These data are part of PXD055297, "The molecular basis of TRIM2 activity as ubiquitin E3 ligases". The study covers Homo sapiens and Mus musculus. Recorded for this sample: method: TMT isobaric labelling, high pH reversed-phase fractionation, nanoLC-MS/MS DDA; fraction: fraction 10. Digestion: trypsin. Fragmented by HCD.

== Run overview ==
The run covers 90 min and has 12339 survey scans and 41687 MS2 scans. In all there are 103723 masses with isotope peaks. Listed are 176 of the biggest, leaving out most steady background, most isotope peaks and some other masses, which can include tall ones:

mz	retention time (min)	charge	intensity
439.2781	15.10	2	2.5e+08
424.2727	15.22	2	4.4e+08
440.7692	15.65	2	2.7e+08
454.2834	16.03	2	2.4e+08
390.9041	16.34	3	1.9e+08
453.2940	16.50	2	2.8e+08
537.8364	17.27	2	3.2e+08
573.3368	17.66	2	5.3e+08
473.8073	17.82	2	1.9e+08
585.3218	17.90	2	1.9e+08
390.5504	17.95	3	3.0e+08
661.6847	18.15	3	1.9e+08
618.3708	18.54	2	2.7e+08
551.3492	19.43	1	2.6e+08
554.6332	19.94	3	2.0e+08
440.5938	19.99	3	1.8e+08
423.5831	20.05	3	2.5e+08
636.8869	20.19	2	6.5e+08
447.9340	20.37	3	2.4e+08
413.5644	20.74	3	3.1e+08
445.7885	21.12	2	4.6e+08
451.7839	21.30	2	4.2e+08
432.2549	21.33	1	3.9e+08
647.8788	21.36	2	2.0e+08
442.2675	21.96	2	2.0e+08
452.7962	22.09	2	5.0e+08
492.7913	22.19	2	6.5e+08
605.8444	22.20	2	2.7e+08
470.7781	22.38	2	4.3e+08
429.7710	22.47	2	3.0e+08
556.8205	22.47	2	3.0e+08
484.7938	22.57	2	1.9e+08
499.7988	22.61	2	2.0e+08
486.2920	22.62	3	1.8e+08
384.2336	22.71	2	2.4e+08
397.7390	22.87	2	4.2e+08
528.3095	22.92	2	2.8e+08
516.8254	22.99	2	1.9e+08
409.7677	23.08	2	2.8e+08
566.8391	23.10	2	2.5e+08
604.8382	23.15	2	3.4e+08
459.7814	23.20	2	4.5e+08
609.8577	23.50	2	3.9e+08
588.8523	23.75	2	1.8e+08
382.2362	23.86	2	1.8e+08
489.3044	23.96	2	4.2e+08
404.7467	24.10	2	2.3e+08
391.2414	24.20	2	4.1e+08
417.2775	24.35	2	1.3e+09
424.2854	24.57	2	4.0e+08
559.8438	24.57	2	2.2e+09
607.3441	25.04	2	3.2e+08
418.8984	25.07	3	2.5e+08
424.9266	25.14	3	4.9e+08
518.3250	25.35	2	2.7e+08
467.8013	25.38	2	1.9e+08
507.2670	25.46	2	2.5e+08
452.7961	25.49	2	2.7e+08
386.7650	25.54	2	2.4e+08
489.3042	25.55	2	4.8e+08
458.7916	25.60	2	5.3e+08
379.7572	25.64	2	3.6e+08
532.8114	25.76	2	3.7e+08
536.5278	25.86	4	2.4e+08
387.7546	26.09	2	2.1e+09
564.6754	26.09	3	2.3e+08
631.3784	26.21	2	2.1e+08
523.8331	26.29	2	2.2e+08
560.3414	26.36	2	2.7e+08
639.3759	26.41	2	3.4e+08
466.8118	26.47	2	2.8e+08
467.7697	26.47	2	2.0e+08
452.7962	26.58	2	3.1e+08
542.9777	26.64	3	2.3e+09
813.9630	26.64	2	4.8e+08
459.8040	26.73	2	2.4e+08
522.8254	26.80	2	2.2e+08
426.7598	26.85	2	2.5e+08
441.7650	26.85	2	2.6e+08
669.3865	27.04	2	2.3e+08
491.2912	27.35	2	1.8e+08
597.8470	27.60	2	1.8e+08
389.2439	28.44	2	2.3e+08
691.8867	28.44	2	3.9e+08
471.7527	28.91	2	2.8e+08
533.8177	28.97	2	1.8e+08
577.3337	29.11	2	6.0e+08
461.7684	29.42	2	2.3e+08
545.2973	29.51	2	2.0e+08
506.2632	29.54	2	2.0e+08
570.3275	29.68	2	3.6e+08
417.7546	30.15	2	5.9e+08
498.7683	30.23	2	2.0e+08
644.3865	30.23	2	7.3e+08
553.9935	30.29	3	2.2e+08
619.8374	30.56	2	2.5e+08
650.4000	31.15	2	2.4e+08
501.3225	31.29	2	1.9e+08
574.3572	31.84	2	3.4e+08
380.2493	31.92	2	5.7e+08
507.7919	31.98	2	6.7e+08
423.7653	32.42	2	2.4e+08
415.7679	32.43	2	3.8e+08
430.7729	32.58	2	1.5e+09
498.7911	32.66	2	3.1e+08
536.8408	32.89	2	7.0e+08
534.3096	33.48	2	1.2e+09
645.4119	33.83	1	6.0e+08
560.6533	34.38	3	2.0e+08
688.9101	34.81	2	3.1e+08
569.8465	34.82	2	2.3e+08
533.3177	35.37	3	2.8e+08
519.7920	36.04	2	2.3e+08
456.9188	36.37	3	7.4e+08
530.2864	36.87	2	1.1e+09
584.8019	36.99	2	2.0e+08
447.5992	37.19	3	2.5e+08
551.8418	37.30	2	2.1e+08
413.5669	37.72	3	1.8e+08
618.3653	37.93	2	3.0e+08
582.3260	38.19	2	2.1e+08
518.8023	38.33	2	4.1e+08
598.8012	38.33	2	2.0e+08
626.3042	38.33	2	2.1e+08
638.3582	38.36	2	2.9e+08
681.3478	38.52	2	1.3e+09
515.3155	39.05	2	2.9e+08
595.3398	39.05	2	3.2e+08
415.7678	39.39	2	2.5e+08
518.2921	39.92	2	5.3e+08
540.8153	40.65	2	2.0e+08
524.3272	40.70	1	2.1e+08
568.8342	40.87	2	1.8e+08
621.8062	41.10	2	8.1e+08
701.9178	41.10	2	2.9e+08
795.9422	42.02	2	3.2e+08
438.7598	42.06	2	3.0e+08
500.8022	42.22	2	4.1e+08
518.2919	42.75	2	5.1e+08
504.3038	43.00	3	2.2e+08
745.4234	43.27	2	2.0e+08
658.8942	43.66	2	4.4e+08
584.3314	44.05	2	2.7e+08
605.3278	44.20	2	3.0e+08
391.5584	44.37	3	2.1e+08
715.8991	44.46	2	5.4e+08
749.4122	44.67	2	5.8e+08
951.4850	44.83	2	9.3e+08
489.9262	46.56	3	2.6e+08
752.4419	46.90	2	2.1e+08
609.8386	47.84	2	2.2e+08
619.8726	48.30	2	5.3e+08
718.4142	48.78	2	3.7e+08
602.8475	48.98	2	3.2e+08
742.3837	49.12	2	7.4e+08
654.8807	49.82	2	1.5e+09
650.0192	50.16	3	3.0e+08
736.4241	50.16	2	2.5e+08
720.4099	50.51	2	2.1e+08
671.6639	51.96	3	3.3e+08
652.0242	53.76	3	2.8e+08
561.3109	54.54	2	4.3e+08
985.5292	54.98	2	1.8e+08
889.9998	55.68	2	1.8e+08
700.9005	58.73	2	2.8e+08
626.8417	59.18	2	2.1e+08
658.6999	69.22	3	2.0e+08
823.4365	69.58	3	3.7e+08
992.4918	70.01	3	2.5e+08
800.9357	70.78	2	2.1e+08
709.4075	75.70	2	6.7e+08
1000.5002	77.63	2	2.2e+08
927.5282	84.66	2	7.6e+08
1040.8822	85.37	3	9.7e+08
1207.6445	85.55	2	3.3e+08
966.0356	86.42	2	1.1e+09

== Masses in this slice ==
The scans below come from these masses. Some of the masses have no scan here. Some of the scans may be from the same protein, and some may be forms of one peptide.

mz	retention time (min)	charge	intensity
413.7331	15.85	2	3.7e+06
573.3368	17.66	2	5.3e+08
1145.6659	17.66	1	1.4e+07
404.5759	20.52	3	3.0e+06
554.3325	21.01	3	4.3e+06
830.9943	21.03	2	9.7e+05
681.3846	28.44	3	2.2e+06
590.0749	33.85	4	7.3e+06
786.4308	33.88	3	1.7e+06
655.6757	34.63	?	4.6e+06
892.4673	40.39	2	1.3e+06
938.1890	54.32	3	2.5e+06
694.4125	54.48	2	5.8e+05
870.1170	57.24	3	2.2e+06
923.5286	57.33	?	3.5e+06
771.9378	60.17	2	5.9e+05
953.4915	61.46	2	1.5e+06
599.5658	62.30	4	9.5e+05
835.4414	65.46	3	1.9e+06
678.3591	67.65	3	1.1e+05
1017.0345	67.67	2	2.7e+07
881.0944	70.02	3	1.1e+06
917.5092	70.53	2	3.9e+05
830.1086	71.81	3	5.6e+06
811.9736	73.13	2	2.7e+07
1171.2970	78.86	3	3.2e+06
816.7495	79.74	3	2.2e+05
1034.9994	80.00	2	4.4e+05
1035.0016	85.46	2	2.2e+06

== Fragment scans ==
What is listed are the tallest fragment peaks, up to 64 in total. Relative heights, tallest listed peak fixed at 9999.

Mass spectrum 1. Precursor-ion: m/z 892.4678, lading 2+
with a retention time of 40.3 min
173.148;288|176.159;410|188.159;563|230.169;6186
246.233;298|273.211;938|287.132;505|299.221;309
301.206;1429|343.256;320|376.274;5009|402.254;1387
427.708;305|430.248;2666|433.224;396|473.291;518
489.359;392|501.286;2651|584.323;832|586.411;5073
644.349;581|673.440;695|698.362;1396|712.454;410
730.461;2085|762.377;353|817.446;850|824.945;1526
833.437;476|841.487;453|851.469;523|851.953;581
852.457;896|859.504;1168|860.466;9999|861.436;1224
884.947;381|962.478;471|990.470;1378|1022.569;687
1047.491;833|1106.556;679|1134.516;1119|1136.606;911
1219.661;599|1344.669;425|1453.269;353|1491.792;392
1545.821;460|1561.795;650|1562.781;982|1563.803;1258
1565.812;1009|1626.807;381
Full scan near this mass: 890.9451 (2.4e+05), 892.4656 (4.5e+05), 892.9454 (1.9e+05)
Ion assignments: y1 +K[TMT6plex] (376.274), y2 +I (489.359), y3 +P (586.411), y4 +S (673.440), y5 +G (730.461), y6 +E (859.504), y7 +Y (1022.569), y8 +N (1136.606), b1 +[TMT6plex]-A (301.206), b2 +E (430.248), b3 +A (501.286), y5-H2O (712.454), y6-H2O (841.487), b4-CH4SO (584.323), b5-CH4SO (698.362), b7-CH4SO (990.470), b8-CH4SO (1047.491), b9-CH4SO (1134.516), a1 (273.211), a2 (402.254), a3 (473.291), p-CH4SO++ (860.466), tag ion (230.169)
Proposed peptide: [TMT6plex]-AEAM[Oxidation]NYEGSPIK[TMT6plex]
Estimated probability: 99%
From: Nucleophosmin (Npm1, Q61937)

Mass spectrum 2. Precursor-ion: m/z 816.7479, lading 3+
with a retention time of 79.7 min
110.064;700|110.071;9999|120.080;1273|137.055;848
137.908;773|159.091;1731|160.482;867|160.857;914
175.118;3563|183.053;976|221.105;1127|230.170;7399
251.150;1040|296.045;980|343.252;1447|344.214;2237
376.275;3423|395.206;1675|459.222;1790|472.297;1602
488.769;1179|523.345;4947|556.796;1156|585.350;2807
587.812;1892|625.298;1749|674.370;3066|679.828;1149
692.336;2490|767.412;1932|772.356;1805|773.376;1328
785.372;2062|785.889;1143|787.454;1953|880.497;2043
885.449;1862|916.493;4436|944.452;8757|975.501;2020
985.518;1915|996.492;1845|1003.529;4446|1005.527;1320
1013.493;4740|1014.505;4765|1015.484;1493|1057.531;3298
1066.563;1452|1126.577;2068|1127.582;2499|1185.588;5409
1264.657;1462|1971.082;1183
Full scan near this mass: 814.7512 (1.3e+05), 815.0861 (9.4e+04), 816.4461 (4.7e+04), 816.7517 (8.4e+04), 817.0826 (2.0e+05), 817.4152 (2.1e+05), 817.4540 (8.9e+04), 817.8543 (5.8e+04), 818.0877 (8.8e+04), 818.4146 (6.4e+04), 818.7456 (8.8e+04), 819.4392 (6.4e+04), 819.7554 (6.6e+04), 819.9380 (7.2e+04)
Ion assignments: y1 +R (175.118), y3 +YG (395.206), y5 +TE (625.298), y6 +F (772.356), y7 +L (885.449), y8 +Q (1013.493), y9 +L (1126.577), y16++ (996.492), b1 +[TMT6plex]-N (344.214), b3 +IQ (585.350), b6 +EDD (944.452), b7 +L (1057.531), b8 +Q (1185.588), HL internal (251.150), imm H (110.071), imm F (120.080), tag ion (230.170), y8 iso1 (1014.505), y9 iso1 (1127.582)
Proposed peptide: [TMT6plex]-NIQEDDLQHLQLFTEYGR
Estimated probability: 99%
From: Atlastin-2 (Atl2, Q6PA06)

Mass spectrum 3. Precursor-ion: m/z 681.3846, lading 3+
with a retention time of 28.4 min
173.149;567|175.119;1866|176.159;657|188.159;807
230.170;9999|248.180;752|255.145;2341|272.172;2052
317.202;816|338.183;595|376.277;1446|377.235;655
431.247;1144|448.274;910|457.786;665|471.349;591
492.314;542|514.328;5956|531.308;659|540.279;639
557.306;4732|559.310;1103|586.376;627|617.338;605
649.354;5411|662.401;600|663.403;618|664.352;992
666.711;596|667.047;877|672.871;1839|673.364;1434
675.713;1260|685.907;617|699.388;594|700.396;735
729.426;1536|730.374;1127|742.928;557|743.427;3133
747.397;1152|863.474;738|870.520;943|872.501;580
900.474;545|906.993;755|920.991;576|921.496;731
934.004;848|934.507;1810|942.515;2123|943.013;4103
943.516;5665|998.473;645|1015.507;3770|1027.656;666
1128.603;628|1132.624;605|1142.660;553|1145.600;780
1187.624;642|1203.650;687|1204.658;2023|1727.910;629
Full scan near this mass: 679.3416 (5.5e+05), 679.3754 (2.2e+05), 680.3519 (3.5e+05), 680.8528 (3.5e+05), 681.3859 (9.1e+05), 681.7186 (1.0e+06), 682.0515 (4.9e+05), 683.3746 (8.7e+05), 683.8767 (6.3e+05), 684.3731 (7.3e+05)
Ion assignments: y1 +R (175.119), y2 +P (272.172), y5 +PST (557.306), y6++ +K[TMT6plex] (457.786), y7 +L (1027.656), y7++ (514.328), y8 +D (1142.660), y13++ (863.474), b1 +[TMT6plex]-S (317.202), b2 +N (431.247), b3 +Q (559.310), b5 +NG (730.374), b6 +K[Acetyl] (900.474), b7 +D (1015.507), b8 +L (1128.603), b9++ +K[TMT6plex] (743.427), b13++ (934.507), y2-NH3 (255.145), y5-NH3 (540.279), b7-NH3 (998.473), a3 (531.308), p-NH3+++ (675.713), DLK[TMT6plex] internal (586.376), tag ion (230.170)
Proposed peptide: [TMT6plex]-SNQNGK[Acetyl]DLK[TMT6plex]PSTPR
Estimated probability: 90%
From: Nucleophosmin (Npm1, Q61937)

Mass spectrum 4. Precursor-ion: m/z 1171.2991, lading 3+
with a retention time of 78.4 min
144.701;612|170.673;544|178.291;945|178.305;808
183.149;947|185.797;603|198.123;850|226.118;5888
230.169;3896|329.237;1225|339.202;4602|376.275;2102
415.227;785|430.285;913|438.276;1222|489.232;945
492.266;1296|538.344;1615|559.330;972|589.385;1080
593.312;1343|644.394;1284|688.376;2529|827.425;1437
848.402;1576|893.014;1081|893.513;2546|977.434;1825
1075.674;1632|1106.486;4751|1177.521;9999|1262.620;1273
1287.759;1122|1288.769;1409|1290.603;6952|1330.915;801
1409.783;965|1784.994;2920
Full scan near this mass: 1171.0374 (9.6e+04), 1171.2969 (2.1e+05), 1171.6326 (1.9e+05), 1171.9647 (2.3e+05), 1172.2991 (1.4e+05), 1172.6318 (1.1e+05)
Ion assignments: y1 +K[TMT6plex] (376.275), y3 +NV (589.385), y5 +K[TMT6plex]E (1075.674), y5++ (538.344), y7 +PD (1287.759), y7++ (644.394), y12 (1784.994), y12++ (893.014), b1 +[TMT6plex]-V (329.237), b2 +T (430.285), b3 +E (559.330), b4 +E (688.376), b5 +C[Carbamidomethyl] (848.402), b6 +E (977.434), b7 +E (1106.486), b8 +A (1177.521), b9 +I (1290.603), PQ-CO internal (198.123), PQ internal (226.118), IPQ internal (339.202), tag ion (230.169), y7 iso1 (1288.769)
Proposed peptide: [TMT6plex]-VTEEC[Carbamidomethyl]EEAIPQLVPIGETPDK[TMT6plex]ENVK[TMT6plex]
Estimated probability: 99%
From: Ribosomal L1 domain-containing protein 1 (Rsl1d1, Q8BVY0)

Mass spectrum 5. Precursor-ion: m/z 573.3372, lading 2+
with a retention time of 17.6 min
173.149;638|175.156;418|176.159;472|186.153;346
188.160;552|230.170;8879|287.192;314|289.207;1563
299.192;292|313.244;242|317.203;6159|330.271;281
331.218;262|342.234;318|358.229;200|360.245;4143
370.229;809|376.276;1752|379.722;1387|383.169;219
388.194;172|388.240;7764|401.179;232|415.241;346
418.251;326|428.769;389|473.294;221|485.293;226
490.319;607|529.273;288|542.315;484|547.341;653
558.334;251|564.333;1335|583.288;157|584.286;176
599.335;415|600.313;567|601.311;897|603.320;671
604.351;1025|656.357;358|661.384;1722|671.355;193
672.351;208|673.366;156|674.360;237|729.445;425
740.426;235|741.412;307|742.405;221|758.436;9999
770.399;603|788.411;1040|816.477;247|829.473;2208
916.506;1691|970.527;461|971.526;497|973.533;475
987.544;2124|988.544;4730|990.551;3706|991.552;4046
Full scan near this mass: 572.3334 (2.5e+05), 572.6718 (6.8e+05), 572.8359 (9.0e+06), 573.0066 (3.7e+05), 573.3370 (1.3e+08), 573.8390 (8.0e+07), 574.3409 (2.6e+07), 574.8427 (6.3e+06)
Ion assignments: y1 +K[TMT6plex] (376.276), y2 +N (490.319), y3 +G (547.341), y5 +GG (661.384), y6 +P (758.436), y6++ (379.722), y7 +A (829.473), y7++ (415.241), b1 +[TMT6plex]-S (317.203), b2 +A (388.240), b3 +P (485.293), b4 +G (542.315), b5 +G (599.335), b6 +G (656.357), b7 +N (770.399), y2-NH3 (473.294), y6-NH3 (741.412), b2-H2O (370.229), a1 (289.207), a2 (360.245), a7 (742.405), p-H2O++ (564.333), PGGGN internal (383.169), tag ion (230.170)
Proposed peptide: [TMT6plex]-SAPGGGNK[TMT6plex]
Estimated probability: 99%
From: Nucleophosmin (Npm1, Q61937)

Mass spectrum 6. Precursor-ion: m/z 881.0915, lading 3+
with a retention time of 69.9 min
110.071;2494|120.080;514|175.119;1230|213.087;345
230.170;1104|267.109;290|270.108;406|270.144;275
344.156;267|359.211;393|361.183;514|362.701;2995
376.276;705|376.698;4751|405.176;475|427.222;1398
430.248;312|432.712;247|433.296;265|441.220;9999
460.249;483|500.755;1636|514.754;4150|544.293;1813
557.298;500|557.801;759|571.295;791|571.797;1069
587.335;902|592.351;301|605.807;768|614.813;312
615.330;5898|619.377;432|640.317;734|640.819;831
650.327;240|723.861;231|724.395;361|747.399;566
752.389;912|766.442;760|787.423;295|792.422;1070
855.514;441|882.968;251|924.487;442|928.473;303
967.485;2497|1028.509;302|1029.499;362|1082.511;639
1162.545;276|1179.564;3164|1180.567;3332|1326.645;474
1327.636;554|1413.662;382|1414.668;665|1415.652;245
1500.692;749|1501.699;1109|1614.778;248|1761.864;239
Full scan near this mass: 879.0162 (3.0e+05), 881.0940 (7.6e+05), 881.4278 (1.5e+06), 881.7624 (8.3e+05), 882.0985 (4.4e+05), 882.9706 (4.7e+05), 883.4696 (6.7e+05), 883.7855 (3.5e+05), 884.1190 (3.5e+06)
Ion assignments: y1 +R (175.119), y3 +GE (361.183), y4 +V (460.249), y7 +STV (747.399), y9 +GY (967.485), y10 +D (1082.511), y11 +P (1179.564), y13 +SF (1413.662), y14 +S (1500.692), b1 +[TMT6plex]-E (359.211), b2 +A (430.248), b3 +N (544.293), b4 +A (615.330), b5 +H (752.389), b5++ (376.698), b6++ +E (441.220), b7 +F (1028.509), b7++ (514.754), b8++ +I (571.295), b9++ +S (614.813), y3-NH3 (344.156), y11-NH3 (1162.545), b9-H2O++ (605.807), a4 (587.335), a5 (724.395), PD internal (213.087), HE internal (267.109), PDG internal (270.108), imm H (110.071), imm F (120.080), tag ion (230.170), b8++ iso1 (571.797), y11 iso1 (1180.567), y14 iso1 (1501.699)
Proposed peptide: [TMT6plex]-EANAHEFISSFPDGYSTVVGER
Estimated probability: 99%
From: Mitochondrial potassium channel ATP-binding subunit (Abcb8, Q9CXJ4)

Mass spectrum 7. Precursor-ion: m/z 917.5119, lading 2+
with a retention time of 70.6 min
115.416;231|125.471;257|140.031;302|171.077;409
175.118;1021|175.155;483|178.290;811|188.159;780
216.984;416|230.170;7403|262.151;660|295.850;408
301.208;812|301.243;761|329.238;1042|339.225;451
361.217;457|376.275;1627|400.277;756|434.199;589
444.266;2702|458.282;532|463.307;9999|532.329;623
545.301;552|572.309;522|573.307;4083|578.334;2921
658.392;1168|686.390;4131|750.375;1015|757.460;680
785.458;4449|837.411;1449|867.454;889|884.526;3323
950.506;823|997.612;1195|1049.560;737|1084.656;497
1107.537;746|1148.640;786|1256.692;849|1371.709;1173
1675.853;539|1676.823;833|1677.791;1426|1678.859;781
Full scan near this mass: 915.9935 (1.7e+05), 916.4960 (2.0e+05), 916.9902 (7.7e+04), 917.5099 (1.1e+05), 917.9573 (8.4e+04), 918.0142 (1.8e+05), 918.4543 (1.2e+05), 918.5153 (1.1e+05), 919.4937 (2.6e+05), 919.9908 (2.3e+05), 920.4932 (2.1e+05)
Ion assignments: y1 +K[TMT6plex] (376.275), y2 +S (463.307), y3 +N[Deamidated] (578.334), y5 +GD (750.375), y6 +S (837.411), y7 +L (950.506), y8 +V (1049.560), y9 +V (1148.640), b1 +[TMT6plex]-V (329.238), b2 +D (444.266), b3 +E (573.307), b4 +I (686.390), b5 +V (785.458), b6 +V (884.526), b7 +L (997.612), b8 +S (1084.656), b10 +GD (1256.692), b11 +N[Deamidated] (1371.709), a1 (301.243), a4 (658.392), a5 (757.460), tag ion (230.170)
Proposed peptide: [TMT6plex]-VDEIVVLSGDN[Deamidated]SK[TMT6plex]
Estimated probability: 99%
From: Flotillin-2 (Flot2, Q60634)

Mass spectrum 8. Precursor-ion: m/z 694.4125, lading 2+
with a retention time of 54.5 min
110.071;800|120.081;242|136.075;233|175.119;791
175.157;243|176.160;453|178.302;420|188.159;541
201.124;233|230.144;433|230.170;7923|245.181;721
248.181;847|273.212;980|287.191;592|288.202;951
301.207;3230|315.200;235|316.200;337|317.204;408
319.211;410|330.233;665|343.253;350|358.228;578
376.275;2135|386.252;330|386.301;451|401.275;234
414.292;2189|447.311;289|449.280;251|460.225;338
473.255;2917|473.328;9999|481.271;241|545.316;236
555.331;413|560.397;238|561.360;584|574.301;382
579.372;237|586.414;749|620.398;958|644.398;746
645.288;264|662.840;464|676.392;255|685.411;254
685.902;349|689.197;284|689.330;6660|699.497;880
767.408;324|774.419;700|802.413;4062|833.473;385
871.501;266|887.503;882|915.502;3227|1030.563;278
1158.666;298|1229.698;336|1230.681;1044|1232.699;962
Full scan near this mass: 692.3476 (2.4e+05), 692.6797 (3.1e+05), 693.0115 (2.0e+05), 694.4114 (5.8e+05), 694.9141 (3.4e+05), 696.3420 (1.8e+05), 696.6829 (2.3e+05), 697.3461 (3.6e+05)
Ion assignments: y1 +K[TMT6plex] (376.275), y2 +P (473.328), y3 +L (586.414), y4 +L (699.497), b1 +[TMT6plex]-G (287.191), b2 +A (358.228), b3 +D (473.255), b4 +T (574.301), b5 +D (689.330), b6 +L (802.413), b7 +L (915.502), y6-H2O++ (449.280), a2 (330.233), a6 (774.419), a7 (887.503), p-H2O++ (685.411), p-NH3++ (685.902), tag ion (230.170)
Proposed peptide: [TMT6plex]-GADTDLLPK[TMT6plex]
Estimated probability: 99%
From: D-aminoacyl-tRNA deacylase 2 (Dtd2, Q8BHA3)

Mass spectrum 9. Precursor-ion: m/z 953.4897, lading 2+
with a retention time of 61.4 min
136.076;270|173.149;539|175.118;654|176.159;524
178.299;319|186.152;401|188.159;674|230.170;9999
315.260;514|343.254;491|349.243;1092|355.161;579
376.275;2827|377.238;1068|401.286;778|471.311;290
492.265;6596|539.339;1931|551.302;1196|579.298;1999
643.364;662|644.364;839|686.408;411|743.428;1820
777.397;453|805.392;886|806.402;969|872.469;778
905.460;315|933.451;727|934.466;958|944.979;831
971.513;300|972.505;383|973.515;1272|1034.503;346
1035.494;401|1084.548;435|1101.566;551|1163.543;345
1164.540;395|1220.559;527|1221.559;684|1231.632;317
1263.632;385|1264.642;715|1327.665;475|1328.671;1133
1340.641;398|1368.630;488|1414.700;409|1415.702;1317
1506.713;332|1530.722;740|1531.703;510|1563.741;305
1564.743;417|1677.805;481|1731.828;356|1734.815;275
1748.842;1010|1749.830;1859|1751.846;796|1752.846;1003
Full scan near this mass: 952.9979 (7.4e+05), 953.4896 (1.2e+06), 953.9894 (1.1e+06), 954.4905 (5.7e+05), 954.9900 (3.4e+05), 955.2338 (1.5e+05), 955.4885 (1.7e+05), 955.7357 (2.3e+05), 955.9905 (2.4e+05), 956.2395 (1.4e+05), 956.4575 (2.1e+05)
Ion assignments: y1 +K[TMT6plex] (376.275), y2 +Y (539.339), y3 +F (686.408), y4 +G (743.428), y5 +E (872.469), y6 +T (973.515), y7 +Q (1101.566), y9 +PE (1327.665), y10 +S (1414.700), b1 +[TMT6plex]-F (377.238), b2 +D (492.265), b3 +S (579.298), b5 +PE (805.392), b6 +Q (933.451), b7 +T (1034.503), b8 +E (1163.543), b9 +G (1220.559), y7-NH3 (1084.548), a1 (349.243), a5 (777.397), a6 (905.460), p-NH3++ (944.979), PEQ internal (355.161), imm Y (136.076), tag ion (230.170), b8 iso1 (1164.540), b9 iso1 (1221.559)
Proposed peptide: [TMT6plex]-FDSPEQTEGFYK[TMT6plex]
Estimated probability: 90%
From: Ribosomal L1 domain-containing protein 1 (Rsl1d1, Q8BVY0)

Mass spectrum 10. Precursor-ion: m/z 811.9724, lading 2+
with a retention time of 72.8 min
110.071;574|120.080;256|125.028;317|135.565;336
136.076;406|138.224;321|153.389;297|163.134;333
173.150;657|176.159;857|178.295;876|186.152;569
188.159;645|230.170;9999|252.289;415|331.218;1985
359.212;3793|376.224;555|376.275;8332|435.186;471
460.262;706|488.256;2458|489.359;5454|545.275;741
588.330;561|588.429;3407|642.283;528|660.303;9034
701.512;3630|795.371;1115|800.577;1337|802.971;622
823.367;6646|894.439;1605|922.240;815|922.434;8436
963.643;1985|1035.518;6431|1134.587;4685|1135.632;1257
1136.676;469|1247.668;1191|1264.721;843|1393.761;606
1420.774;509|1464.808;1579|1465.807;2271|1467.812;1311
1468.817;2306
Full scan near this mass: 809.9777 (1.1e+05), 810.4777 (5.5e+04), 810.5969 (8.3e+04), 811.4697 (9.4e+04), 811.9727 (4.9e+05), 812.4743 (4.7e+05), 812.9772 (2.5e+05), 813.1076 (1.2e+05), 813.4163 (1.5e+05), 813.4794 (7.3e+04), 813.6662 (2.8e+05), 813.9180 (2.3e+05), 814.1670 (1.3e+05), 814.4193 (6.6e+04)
Ion assignments: y1 +K[TMT6plex] (376.275), y2 +L (489.359), y3 +V (588.429), y4 +L (701.512), y5 +V (800.577), y6 +Y (963.643), b1 +[TMT6plex]-E (359.212), b2 +E (488.256), b3 +G (545.275), b4 +D (660.303), b5 +Y (823.367), b6 +V (922.434), b7 +L (1035.518), b8 +V (1134.587), b9 +L (1247.668), a1 (331.218), a2 (460.262), a5 (795.371), a6 (894.439), p-H2O++ (802.971), YVL internal (376.224), GDYV internal (435.186), imm Y (136.076), tag ion (230.170)
Proposed peptide: [TMT6plex]-EEGDYVLVLK[TMT6plex]
Estimated probability: 99%
From: Malectin (Mlec, Q6ZQI3)

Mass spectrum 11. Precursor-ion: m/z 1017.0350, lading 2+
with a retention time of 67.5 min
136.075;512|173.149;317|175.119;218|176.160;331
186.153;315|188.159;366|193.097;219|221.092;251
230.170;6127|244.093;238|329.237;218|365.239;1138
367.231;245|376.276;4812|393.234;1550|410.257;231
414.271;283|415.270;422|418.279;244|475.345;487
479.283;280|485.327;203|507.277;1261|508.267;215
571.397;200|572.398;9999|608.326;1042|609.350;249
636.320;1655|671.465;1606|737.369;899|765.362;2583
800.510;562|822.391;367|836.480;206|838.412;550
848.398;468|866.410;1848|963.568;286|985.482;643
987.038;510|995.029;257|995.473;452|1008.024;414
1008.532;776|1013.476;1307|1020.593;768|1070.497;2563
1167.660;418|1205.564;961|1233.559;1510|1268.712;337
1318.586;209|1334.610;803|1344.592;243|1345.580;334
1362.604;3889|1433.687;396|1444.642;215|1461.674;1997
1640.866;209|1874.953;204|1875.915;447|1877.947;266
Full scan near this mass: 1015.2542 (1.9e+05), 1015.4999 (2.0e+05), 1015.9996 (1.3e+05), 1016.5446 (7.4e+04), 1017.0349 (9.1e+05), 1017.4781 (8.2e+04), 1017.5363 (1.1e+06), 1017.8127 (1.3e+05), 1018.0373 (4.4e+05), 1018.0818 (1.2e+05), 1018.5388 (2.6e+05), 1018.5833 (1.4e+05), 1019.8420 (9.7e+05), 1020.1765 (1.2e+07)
Ion assignments: y1 +K[TMT6plex] (376.276), y2 +V (475.345), y3 +P (572.398), y4 +V (671.465), y5 +E (800.510), y6 +Y (963.568), y7 +G (1020.593), y8 +F (1167.660), y9 +T (1268.712), b1 +[TMT6plex]-Y (393.234), b2 +N (507.277), b3 +E (636.320), b4 +E (765.362), b5 +T (866.410), b6 +F (1013.476), b7 +G (1070.497), b8 +Y (1233.559), b9 +E (1362.604), b10 +V (1461.674), b5-H2O (848.398), b6-H2O (995.473), b9-H2O (1344.592), b9-NH3 (1345.580), b10-NH3 (1444.642), a1 (365.239), a2 (479.283), a3 (608.326), a4 (737.369), a5 (838.412), a6 (985.482), a8 (1205.564), a9 (1334.610), a10 (1433.687), p-H2O++ (1008.024), p-NH3++ (1008.532), GY-CO internal (193.097), GY internal (221.092), NE internal (244.093), imm Y (136.075), tag ion (230.170)
Proposed peptide: [TMT6plex]-YNEETFGYEVPVK[TMT6plex]
Estimated probability: 99%
From: Malectin (Mlec, Q6ZQI3)

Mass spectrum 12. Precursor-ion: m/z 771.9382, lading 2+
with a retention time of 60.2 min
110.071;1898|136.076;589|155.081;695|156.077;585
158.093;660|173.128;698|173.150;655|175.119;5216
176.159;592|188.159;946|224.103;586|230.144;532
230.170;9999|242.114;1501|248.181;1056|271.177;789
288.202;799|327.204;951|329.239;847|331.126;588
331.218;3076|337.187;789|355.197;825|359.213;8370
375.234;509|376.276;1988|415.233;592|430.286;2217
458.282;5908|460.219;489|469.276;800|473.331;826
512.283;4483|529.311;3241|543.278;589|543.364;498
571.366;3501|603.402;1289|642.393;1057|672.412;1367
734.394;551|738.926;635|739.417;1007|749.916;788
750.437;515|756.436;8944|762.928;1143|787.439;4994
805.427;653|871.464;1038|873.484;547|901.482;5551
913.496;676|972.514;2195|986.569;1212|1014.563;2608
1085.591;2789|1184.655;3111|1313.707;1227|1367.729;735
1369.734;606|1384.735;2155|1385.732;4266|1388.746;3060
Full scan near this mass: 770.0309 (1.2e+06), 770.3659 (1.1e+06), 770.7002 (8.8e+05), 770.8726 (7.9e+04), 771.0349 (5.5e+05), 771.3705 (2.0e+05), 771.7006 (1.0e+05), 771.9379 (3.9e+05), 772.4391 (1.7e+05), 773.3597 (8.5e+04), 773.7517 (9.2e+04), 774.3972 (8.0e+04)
Ion assignments: y1 +R (175.119), y2 +I (288.202), y3 +S (375.234), y5 +PG (529.311), y6 +L (642.393), y7 +N (756.436), y8 +D (871.464), y9 +T (972.514), y10 +I (1085.591), y11 +V (1184.655), b1 +[TMT6plex]-E (359.213), b2 +V (458.282), b3 +I (571.366), b4 +T (672.412), b5 +D (787.439), b6 +N (901.482), b7 +L (1014.563), y1-NH3 (158.093), y2-NH3 (271.177), y4-NH3 (415.233), y5-NH3 (512.283), y7-NH3 (739.417), a1 (331.218), a2 (430.286), a3 (543.364), a6 (873.484), a7 (986.569), p-H2O++ (762.928), PG internal (155.081), PGS-H2O internal (224.103), PGS internal (242.114), TDN internal (331.126), LPGS internal (355.197), tag ion (230.170)
Proposed peptide: [TMT6plex]-EVITDNLPGSIR
Estimated probability: 99%
From: Vesicular inhibitory amino acid transporter (Slc32a1, O35633)

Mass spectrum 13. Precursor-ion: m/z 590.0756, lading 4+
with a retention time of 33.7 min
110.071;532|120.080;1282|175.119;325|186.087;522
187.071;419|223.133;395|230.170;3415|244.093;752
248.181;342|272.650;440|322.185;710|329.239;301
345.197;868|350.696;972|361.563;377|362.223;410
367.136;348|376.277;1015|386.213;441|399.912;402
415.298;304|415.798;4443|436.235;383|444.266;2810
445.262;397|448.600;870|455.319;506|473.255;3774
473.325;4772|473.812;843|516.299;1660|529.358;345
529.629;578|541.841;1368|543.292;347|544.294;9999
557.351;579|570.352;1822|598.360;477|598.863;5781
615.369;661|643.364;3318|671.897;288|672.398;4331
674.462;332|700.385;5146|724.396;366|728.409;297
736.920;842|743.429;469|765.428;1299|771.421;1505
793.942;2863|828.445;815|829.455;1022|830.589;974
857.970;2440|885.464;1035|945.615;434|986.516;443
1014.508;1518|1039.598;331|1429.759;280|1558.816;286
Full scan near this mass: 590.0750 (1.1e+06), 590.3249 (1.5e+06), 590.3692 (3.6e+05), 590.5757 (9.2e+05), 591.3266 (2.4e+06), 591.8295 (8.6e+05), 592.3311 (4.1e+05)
Ion assignments: y1 +K[TMT6plex] (376.277), y2 +P (473.325), y3 +K[TMT6plex] (830.589), y3++ (415.798), y4 +D (945.615), y5++ +H (541.841), y5+++ (361.563), y6++ +G (570.352), y7++ +G (598.863), y8++ +F (672.398), y8+++ (448.600), y9++ +E (736.920), y10++ +G (765.428), y11++ +G (793.942), y11+++ (529.629), y12++ +A (829.455), y13++ +G (857.970), b1 +[TMT6plex]-D (345.197), b2 +Q (473.255), b3 +A (544.294), b4 +V (643.364), b5 +G (700.385), b6 +A (771.421), b7 +G (828.445), b8 +G (885.464), b9 +E (1014.508), y2-H2O (455.319), y9-NH3++ (728.409), a2 (445.262), a3 (516.299), a4 (615.369), a6 (743.429), a9 (986.516), GAG internal (186.087), GE internal (187.071), GGE internal (244.093), GGHD internal (367.136), imm H (110.071), imm F (120.080), tag ion (230.170)
Proposed peptide: [TMT6plex]-DQAVGAGGEFGGHDK[TMT6plex]PK[TMT6plex]
Estimated probability: 99%
From: Vesicular inhibitory amino acid transporter (Slc32a1, O35633)

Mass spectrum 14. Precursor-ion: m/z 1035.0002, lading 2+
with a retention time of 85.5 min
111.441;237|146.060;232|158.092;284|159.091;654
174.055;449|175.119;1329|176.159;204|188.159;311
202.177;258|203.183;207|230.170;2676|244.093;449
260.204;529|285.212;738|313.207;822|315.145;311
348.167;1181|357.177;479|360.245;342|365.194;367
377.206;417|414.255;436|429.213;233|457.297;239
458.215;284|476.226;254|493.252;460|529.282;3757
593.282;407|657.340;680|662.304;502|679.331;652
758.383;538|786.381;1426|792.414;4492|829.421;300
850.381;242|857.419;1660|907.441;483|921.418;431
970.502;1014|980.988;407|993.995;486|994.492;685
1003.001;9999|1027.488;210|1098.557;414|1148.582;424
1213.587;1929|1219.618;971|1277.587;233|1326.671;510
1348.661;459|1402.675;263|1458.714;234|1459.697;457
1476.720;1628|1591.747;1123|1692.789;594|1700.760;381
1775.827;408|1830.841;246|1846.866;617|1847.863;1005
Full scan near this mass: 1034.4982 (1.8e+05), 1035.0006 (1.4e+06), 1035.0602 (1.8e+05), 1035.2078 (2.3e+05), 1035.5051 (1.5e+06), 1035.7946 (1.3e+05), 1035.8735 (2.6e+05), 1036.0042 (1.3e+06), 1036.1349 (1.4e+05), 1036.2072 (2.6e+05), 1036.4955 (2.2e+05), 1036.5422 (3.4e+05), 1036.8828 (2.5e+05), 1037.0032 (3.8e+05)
Ion assignments: y1 +R (175.119), y2 +W[Trp->Kynurenin] (365.194), y3 +Q (493.252), y4 +W (679.331), y5 +L (792.414), y6 +D (907.441), y8 +IQ (1148.582), y9 +A (1219.618), y10 +E (1348.661), y11 +Q (1476.720), y12 +D (1591.747), y13 +T (1692.789), b1 +[TMT6plex]-M[Oxidation] (377.206), b3 +TD (593.282), b5 +QE (850.381), b6 +A (921.418), b9 +IQD (1277.587), y1-NH3 (158.092), y2-NH3 (348.167), y3-NH3 (476.226), y4-NH3 (662.304), y11-H2O (1458.714), y11-NH3 (1459.697), b2-CH4SO (414.255), b3-CH4SO (529.282), b4-CH4SO (657.340), b5-CH4SO (786.381), b6-CH4SO (857.419), b7-CH4SO (970.502), b8-CH4SO (1098.557), b9-CH4SO (1213.587), b10-CH4SO (1326.671), p-CH4SO++ (1003.001), IQD internal (357.177), imm W (159.091), tag ion (230.170)
Proposed peptide: [TMT6plex]-M[Oxidation]TDQEAIQDLWQW[Trp->Kynurenin]R
Estimated probability: 90%
From: Nucleophosmin (Npm1, Q61937)

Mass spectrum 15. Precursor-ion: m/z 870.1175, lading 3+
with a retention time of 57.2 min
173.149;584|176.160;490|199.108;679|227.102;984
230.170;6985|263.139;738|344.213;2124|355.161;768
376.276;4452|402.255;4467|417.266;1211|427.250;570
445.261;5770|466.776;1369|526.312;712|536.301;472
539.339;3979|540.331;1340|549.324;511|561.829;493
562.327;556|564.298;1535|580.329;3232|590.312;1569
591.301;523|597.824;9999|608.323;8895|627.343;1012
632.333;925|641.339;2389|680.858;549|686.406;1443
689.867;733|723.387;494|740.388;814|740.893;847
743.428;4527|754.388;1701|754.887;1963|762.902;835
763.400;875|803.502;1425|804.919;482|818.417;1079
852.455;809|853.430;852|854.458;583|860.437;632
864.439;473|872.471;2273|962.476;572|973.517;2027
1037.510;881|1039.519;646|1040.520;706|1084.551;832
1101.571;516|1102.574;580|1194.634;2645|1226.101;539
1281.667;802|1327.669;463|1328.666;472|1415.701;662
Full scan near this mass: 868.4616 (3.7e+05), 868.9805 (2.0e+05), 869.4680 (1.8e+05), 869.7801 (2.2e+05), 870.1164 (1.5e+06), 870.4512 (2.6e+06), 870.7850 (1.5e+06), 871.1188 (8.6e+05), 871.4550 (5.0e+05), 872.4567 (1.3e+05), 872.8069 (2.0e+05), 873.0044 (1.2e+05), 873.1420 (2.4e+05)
Relative to scan 9, the neutral mass is about 702.37 Da heavier. Shared peaks include that scan's y1, y2, y3, y4, y5, y6, y7 and y9. Shifted by that mass: that scan's b2 to 1194.634 (b6 here), b3 to 1281.667 (b7 here).
Ion assignments: y1 +K[TMT6plex] (376.276), y2 +Y (539.339), y3 +F (686.406), y4 +G (743.428), y5 +E (872.471), y6 +T (973.517), y7 +Q (1101.571), y9 +PE (1327.669), b3 +[TMT6plex]-TK[TMT6plex]D (803.502), b3++ (402.255), b4++ +E (466.776), b6 +FD (1194.634), b6++ (597.824), b7 +S (1281.667), b7++ (641.339), b8++ +P (689.867), b9++ +E (754.388), b10++ +Q (818.417), y5-H2O (854.458), y7-NH3 (1084.551), b7-H2O++ (632.333), b8-H2O++ (680.858), p-NH3+++ (864.439), PE-CO internal (199.108), PE internal (227.102), PEQ internal (355.161), tag ion (230.170), b9++ iso1 (754.887), y7 iso1 (1102.574), y9 iso1 (1328.666)
Proposed peptide: [TMT6plex]-TK[TMT6plex]DEFDSPEQTEGFYK[TMT6plex]
Estimated probability: 99%
From: Ribosomal L1 domain-containing protein 1 (Rsl1d1, Q8BVY0)

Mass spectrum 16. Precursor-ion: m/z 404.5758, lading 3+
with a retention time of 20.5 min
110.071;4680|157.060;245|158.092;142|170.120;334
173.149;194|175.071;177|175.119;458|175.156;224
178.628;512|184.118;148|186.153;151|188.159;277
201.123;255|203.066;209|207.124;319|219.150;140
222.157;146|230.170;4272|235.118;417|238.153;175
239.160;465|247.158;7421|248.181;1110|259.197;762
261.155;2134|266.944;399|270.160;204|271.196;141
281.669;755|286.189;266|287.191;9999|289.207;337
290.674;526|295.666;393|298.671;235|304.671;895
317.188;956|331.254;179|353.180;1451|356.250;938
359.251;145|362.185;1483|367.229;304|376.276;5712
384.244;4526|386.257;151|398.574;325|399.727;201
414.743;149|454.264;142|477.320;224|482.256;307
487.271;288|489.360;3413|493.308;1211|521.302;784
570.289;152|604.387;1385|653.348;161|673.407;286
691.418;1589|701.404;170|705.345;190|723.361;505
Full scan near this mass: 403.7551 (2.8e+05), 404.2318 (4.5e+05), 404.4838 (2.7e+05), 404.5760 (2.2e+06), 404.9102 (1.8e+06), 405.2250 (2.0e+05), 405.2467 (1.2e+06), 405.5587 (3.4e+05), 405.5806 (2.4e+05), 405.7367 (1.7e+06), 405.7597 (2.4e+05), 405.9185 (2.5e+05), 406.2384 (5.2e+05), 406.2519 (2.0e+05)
Ion assignments: y1 +K[TMT6plex] (376.276), y2 +L (489.360), y3 +D (604.387), y4 +S (691.418), y5++ +H (414.743), b1 +[TMT6plex]-G (287.191), b2 +P (384.244), b3 +H (521.302), b3++ (261.155), b4++ +S (304.671), b5 +D (723.361), b5++ (362.185), y1-NH3 (359.251), y4-H2O (673.407), y6-H2O++ (454.264), b4-H2O++ (295.666), b5-H2O (705.345), b5-H2O++ (353.180), a1 (259.197), a2 (356.250), a3 (493.308), p-H2O+++ (398.574), SD-CO internal (175.071), SD internal (203.066), PH-CO internal (207.124), PH internal (235.118), imm H (110.071), tag ion (230.170)
Proposed peptide: [TMT6plex]-GPHSDLK[TMT6plex]
Estimated probability: 99%
From: V-type proton ATPase subunit a (Tcirg1, Q91W06)

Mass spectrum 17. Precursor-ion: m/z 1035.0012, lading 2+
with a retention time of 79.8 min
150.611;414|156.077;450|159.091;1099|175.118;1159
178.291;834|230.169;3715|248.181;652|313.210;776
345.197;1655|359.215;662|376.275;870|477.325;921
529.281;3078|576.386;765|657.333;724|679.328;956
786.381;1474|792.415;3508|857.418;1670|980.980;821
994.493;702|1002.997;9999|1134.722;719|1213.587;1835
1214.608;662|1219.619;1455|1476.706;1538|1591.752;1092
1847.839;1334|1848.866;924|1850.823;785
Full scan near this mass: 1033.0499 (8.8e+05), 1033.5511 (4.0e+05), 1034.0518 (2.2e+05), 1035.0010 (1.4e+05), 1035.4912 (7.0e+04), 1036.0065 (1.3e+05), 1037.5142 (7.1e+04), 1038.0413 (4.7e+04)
Ion assignments: y1 +R (175.118), y4 +W[Trp->Kynurenin]QW (679.328), y5 +L (792.415), y9 (1219.619), y11 +QE (1476.706), y12 +D (1591.752), b3-CH4SO (529.281), b5-CH4SO (786.381), b6-CH4SO (857.418), b9-CH4SO (1213.587), p-CH4SO++ (1002.997), imm W (159.091), tag ion (230.169)
Proposed peptide: [TMT6plex]-M[Oxidation]TDQEAIQDLW[Trp->Kynurenin]QWR
Estimated probability: 20%
Other contenders: [TMT6plex]-M[Oxidation]TDQEAIQDLWQW[Trp->Kynurenin]R (prob. 20%); none of these (prob. 60%)
From: Nucleophosmin (Npm1, Q61937), if the peptide is right

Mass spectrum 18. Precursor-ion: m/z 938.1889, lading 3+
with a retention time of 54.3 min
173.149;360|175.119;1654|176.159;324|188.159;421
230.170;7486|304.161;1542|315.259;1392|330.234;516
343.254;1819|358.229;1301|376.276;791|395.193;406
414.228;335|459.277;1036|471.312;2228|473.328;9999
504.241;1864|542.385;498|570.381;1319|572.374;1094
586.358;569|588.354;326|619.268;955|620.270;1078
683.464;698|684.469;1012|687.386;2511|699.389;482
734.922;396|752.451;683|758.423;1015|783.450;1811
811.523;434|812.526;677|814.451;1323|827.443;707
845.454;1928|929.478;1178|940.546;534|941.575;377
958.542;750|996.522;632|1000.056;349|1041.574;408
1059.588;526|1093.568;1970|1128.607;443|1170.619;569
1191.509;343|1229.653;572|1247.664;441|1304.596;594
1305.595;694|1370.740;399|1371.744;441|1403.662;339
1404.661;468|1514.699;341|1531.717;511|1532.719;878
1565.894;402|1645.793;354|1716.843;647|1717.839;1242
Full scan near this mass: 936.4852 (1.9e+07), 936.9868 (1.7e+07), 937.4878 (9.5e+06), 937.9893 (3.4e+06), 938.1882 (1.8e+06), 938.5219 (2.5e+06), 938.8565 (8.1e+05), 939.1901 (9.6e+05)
Ion assignments: y1 +K[TMT6plex] (376.276), y2 +P (473.328), y3 +D (588.354), y5 +PE (814.451), y6++ +K[TMT6plex] (586.358), y9++ +PAE (734.922), y10 +P (1565.894), y10++ (783.450), b1 +[TMT6plex]-Q (358.229), b2 +T (459.277), b4 +LD (687.386), b5 +A (758.423), b6 +S (845.454), b7 +L (958.542), b8 +T (1059.588), b10 +ST (1247.664), b15++ (1000.056), b18++ +PED (1170.619), y4-H2O (699.389), b6-H2O (827.443), b8-H2O (1041.574), b9-H2O (1128.607), b10-H2O (1229.653), a1 (330.234), PPAE internal (395.193), PPAEK[TMT6plex] internal (752.451), tag ion (230.170)
Proposed peptide: [TMT6plex]-QTLDASLTSTPPAEK[TMT6plex]PEDPK[TMT6plex]
Estimated probability: 99%
From: Mitochondrial potassium channel ATP-binding subunit (Abcb8, Q9CXJ4)

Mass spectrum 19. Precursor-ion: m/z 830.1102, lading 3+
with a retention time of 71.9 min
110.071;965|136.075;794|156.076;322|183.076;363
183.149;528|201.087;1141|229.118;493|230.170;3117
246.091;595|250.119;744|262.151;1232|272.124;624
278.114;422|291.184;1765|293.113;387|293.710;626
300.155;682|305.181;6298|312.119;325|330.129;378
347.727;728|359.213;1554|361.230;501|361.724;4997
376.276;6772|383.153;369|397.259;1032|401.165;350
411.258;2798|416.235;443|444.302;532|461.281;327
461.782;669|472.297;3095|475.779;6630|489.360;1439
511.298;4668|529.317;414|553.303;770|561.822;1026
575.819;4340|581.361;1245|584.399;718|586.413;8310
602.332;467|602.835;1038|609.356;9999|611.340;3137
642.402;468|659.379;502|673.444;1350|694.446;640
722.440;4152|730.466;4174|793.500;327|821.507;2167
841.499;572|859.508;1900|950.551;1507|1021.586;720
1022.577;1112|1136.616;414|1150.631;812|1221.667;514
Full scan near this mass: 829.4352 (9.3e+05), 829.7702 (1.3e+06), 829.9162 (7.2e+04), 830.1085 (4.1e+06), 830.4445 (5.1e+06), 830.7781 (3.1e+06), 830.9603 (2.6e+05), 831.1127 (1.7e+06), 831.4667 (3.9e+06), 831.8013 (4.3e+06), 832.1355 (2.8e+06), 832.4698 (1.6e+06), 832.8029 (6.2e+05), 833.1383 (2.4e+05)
Compared with scan 1, this peptide measures about 704.39 Da heavier. Shared peaks include scan 1's y1, y2, y3, y4, y5, y6, y7 and y8.
Ion assignments: y1 +K[TMT6plex] (376.276), y2 +I (489.360), y3 +P (586.413), y3++ (293.710), y4 +S (673.444), y5 +G (730.466), y6 +E (859.508), y7 +Y (1022.577), y8 +N (1136.616), b1 +[TMT6plex]-E (359.213), b2 +L (472.297), b3 +H (609.356), b3++ (305.181), b4 +I (722.440), b4++ (361.724), b5 +V (821.507), b5++ (411.258), b6 +E (950.551), b6++ (475.779), b7 +A (1021.586), b7++ (511.298), b8 +E (1150.631), b8++ (575.819), b9 +A (1221.667), b9++ (611.340), y6-H2O (841.499), b9-H2O++ (602.332), a2 (444.302), a3 (581.361), a4 (694.446), EA-H2O internal (183.076), EA internal (201.087), VE internal (229.118), MN internal (246.091), NY-CO internal (250.119), AEA internal (272.124), NY internal (278.114), YE internal (293.113), VEA internal (300.155), EAE-H2O internal (312.119), EAE internal (330.129), EAEA internal (401.165), imm H (110.071), imm Y (136.075), tag ion (230.170)
Proposed peptide: [TMT6plex]-ELHIVEAEAMNYEGSPIK[TMT6plex]
Estimated probability: 99%
From: Nucleophosmin (Npm1, Q61937)

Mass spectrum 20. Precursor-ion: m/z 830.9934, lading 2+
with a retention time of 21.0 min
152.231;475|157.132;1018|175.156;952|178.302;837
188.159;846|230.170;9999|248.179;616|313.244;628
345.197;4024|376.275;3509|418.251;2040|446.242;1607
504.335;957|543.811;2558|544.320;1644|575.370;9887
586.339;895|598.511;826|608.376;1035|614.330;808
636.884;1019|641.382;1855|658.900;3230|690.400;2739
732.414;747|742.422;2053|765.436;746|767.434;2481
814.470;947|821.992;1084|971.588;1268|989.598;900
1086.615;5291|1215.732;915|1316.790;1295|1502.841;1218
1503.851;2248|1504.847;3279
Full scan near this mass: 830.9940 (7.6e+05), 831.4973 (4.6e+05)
Ion assignments: y1 +K[TMT6plex] (376.275), y2 +Q (504.335), y3 +A (575.370), y4 +N[Deamidated] (690.400), y7 +PAK[TMT6plex] (1215.732), y7++ (608.376), y8 +T (1316.790), y8++ (658.900), b1 +[TMT6plex]-D (345.197), b2 +T (446.242), b4 +PA (614.330), b5 +K[TMT6plex] (971.588), b6 +N[Deamidated] (1086.615), b6++ (543.811), a2 (418.251), a4 (586.339), p-H2O++ (821.992), PAK[TMT6plex]N[Deamidated] internal (641.382), tag ion (230.170)
Proposed peptide: [TMT6plex]-DTPAK[TMT6plex]N[Deamidated]AQK[TMT6plex]
Estimated probability: 99%
From: Nucleophosmin (Npm1, Q61937)

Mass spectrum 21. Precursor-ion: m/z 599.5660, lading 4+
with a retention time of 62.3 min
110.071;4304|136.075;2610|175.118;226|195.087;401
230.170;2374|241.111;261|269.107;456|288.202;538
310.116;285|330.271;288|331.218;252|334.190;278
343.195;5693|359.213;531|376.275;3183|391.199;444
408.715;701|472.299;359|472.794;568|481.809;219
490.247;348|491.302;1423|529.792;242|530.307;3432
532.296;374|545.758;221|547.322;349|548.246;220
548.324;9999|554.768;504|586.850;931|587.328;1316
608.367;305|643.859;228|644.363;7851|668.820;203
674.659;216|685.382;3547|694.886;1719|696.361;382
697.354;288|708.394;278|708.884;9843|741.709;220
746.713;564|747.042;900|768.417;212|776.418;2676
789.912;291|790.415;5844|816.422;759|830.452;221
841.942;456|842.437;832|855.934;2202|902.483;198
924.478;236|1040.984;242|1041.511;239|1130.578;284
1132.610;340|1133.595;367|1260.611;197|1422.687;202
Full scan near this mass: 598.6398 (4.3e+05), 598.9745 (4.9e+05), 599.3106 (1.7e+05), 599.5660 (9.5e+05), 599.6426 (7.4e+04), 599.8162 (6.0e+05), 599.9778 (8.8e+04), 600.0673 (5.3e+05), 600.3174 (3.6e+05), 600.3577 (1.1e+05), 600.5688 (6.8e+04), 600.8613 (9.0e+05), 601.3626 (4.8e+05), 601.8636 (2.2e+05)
Ion assignments: y1 +K[TMT6plex] (376.275), y2 +D (491.302), y3 +G (548.324), y4 +H (685.382), y4++ (343.195), y5 +M (816.422), y5++ (408.715), y6++ +Y (490.247), y7++ +E (554.768), y9++ +LD (668.820), b1 +[TMT6plex]-E (359.213), b2 +L (472.299), b3 +D (587.328), b4++ +K[TMT6plex] (472.794), b5++ +D (530.307), b6++ +L (586.850), b7++ +D (644.363), b8++ +E (708.884), b9++ +Y (790.415), b10++ +M (855.934), y4-H2O++ (334.190), y7-H2O++ (545.758), a1 (331.218), HG internal (195.087), MH-CO internal (241.111), MH internal (269.107), HGD internal (310.116), imm H (110.071), imm Y (136.075), tag ion (230.170)
Proposed peptide: [TMT6plex]-ELDK[TMT6plex]DLDEYMHGDK[TMT6plex]
Estimated probability: 99%
From: Phosphorylated adapter RNA export protein (Phax, Q9JJT9)

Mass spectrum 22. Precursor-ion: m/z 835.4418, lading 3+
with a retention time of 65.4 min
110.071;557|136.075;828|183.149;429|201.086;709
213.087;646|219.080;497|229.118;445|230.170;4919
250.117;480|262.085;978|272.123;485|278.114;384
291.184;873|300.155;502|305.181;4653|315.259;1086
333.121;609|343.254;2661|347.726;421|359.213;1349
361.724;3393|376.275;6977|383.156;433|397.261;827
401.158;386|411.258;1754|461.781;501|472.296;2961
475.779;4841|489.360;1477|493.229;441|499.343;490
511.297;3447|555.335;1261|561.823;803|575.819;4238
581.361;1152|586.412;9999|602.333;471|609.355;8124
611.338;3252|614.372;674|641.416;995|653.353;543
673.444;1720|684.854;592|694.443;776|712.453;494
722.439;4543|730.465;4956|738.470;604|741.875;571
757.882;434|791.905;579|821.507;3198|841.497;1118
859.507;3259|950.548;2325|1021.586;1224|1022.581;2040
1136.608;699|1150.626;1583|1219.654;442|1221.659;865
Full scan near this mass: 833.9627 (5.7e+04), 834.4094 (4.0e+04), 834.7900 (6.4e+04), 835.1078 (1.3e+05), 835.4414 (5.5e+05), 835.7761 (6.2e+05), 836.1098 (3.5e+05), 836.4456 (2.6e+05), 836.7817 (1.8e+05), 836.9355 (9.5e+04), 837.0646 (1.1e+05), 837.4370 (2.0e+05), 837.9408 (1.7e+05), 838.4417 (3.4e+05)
Against scan 19, the neutral mass is about 15.99 Da heavier. Shared peaks include scan 19's b9++, y1, y2, y3, y4, y5, y6 and y8.
Ion assignments: y1 +K[TMT6plex] (376.275), y2 +I (489.360), y3 +P (586.412), y4 +S (673.444), y5 +G (730.465), y6 +E (859.507), y8 +NY (1136.608), b1 +[TMT6plex]-E (359.213), b2 +L (472.296), b3 +H (609.355), b3++ (305.181), b4 +I (722.439), b4++ (361.724), b5 +V (821.507), b5++ (411.258), b6 +E (950.548), b6++ (475.779), b7 +A (1021.586), b7++ (511.297), b8 +E (1150.626), b8++ (575.819), b9 +A (1221.659), b9++ (611.338), b10++ +M[Oxidation] (684.854), b11++ +N (741.875), y5-H2O (712.453), y6-H2O (841.497), y9-CH4SO (1219.654), b9-H2O++ (602.333), a3 (581.361), a4 (694.443), EA internal (201.086), AM[Oxidation] internal (219.080), VE internal (229.118), NY-CO internal (250.117), M[Oxidation]N internal (262.085), AEA internal (272.123), NY internal (278.114), VEA internal (300.155), AM[Oxidation]N internal (333.121), imm H (110.071), imm Y (136.075), tag ion (230.170)
Proposed peptide: [TMT6plex]-ELHIVEAEAM[Oxidation]NYEGSPIK[TMT6plex]
Estimated probability: 99%
From: Nucleophosmin (Npm1, Q61937)

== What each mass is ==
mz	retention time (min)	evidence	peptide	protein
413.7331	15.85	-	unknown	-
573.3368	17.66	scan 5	[TMT6plex]-SAPGGGNK[TMT6plex]	Npm1
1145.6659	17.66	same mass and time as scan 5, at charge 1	[TMT6plex]-SAPGGGNK[TMT6plex]	Npm1
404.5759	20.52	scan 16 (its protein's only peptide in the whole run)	[TMT6plex]-GPHSDLK[TMT6plex]	Tcirg1 (rests on one peptide)
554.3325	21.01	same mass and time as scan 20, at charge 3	[TMT6plex]-DTPAK[TMT6plex]N[Deamidated]AQK[TMT6plex]	Npm1
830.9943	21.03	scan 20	[TMT6plex]-DTPAK[TMT6plex]N[Deamidated]AQK[TMT6plex]	Npm1
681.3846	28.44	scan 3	[TMT6plex]-SNQNGK[Acetyl]DLK[TMT6plex]PSTPR	Npm1
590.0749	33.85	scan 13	[TMT6plex]-DQAVGAGGEFGGHDK[TMT6plex]PK[TMT6plex]	Slc32a1
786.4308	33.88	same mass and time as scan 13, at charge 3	[TMT6plex]-DQAVGAGGEFGGHDK[TMT6plex]PK[TMT6plex]	Slc32a1
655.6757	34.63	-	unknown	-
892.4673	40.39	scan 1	[TMT6plex]-AEAM[Oxidation]NYEGSPIK[TMT6plex]	Npm1
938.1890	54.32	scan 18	[TMT6plex]-QTLDASLTSTPPAEK[TMT6plex]PEDPK[TMT6plex]	Abcb8
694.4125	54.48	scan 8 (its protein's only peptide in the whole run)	[TMT6plex]-GADTDLLPK[TMT6plex]	Dtd2 (rests on one peptide)
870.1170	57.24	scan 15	[TMT6plex]-TK[TMT6plex]DEFDSPEQTEGFYK[TMT6plex]	Rsl1d1
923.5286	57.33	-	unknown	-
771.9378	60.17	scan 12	[TMT6plex]-EVITDNLPGSIR	Slc32a1
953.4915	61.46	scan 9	[TMT6plex]-FDSPEQTEGFYK[TMT6plex]	Rsl1d1
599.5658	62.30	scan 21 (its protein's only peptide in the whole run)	[TMT6plex]-ELDK[TMT6plex]DLDEYMHGDK[TMT6plex]	Phax (rests on one peptide)
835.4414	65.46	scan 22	[TMT6plex]-ELHIVEAEAM[Oxidation]NYEGSPIK[TMT6plex]	Npm1
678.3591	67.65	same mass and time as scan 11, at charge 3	[TMT6plex]-YNEETFGYEVPVK[TMT6plex]	Mlec
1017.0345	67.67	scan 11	[TMT6plex]-YNEETFGYEVPVK[TMT6plex]	Mlec
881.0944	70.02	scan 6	[TMT6plex]-EANAHEFISSFPDGYSTVVGER	Abcb8
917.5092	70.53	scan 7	[TMT6plex]-VDEIVVLSGDN[Deamidated]SK[TMT6plex]	Flot2
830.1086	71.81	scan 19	[TMT6plex]-ELHIVEAEAMNYEGSPIK[TMT6plex]	Npm1
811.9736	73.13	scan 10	[TMT6plex]-EEGDYVLVLK[TMT6plex]	Mlec
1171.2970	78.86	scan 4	[TMT6plex]-VTEEC[Carbamidomethyl]EEAIPQLVPIGETPDK[TMT6plex]ENVK[TMT6plex]	Rsl1d1
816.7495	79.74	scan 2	[TMT6plex]-NIQEDDLQHLQLFTEYGR	Atl2
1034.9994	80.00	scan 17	[TMT6plex]-M[Oxidation]TDQEAIQDLW[Trp->Kynurenin]QWR (only a guess)	Npm1, if the peptide is right
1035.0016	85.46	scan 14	[TMT6plex]-M[Oxidation]TDQEAIQDLWQW[Trp->Kynurenin]R	Npm1

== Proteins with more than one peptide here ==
- Scans 1, 3, 5, 14, 19, 20 and 22: 6 peptides of Nucleophosmin (Npm1, Q61937). These scans cover residues 56-73, 143-150, 197-219 and 276-289 of its 292 residues. Scan 17 may belong here too.
- Scans 4, 9 and 15: 3 peptides of Ribosomal L1 domain-containing protein 1 (Rsl1d1, Q8BVY0). These scans cover residues 99-114 and 343-367 of its 452 residues.
- Scans 6 and 18: 2 peptides of Mitochondrial potassium channel ATP-binding subunit (Abcb8, Q9CXJ4). These scans cover residues 569-590 and 692-711 of its 717 residues.
- Scans 10 and 11: 2 peptides of Malectin (Mlec, Q6ZQI3). These scans cover residues 103-125 of its 291 residues.
- Scans 12 and 13: 2 peptides of Vesicular inhibitory amino acid transporter (Slc32a1, O35633). These scans cover residues 99-115 and 368-379 of its 525 residues.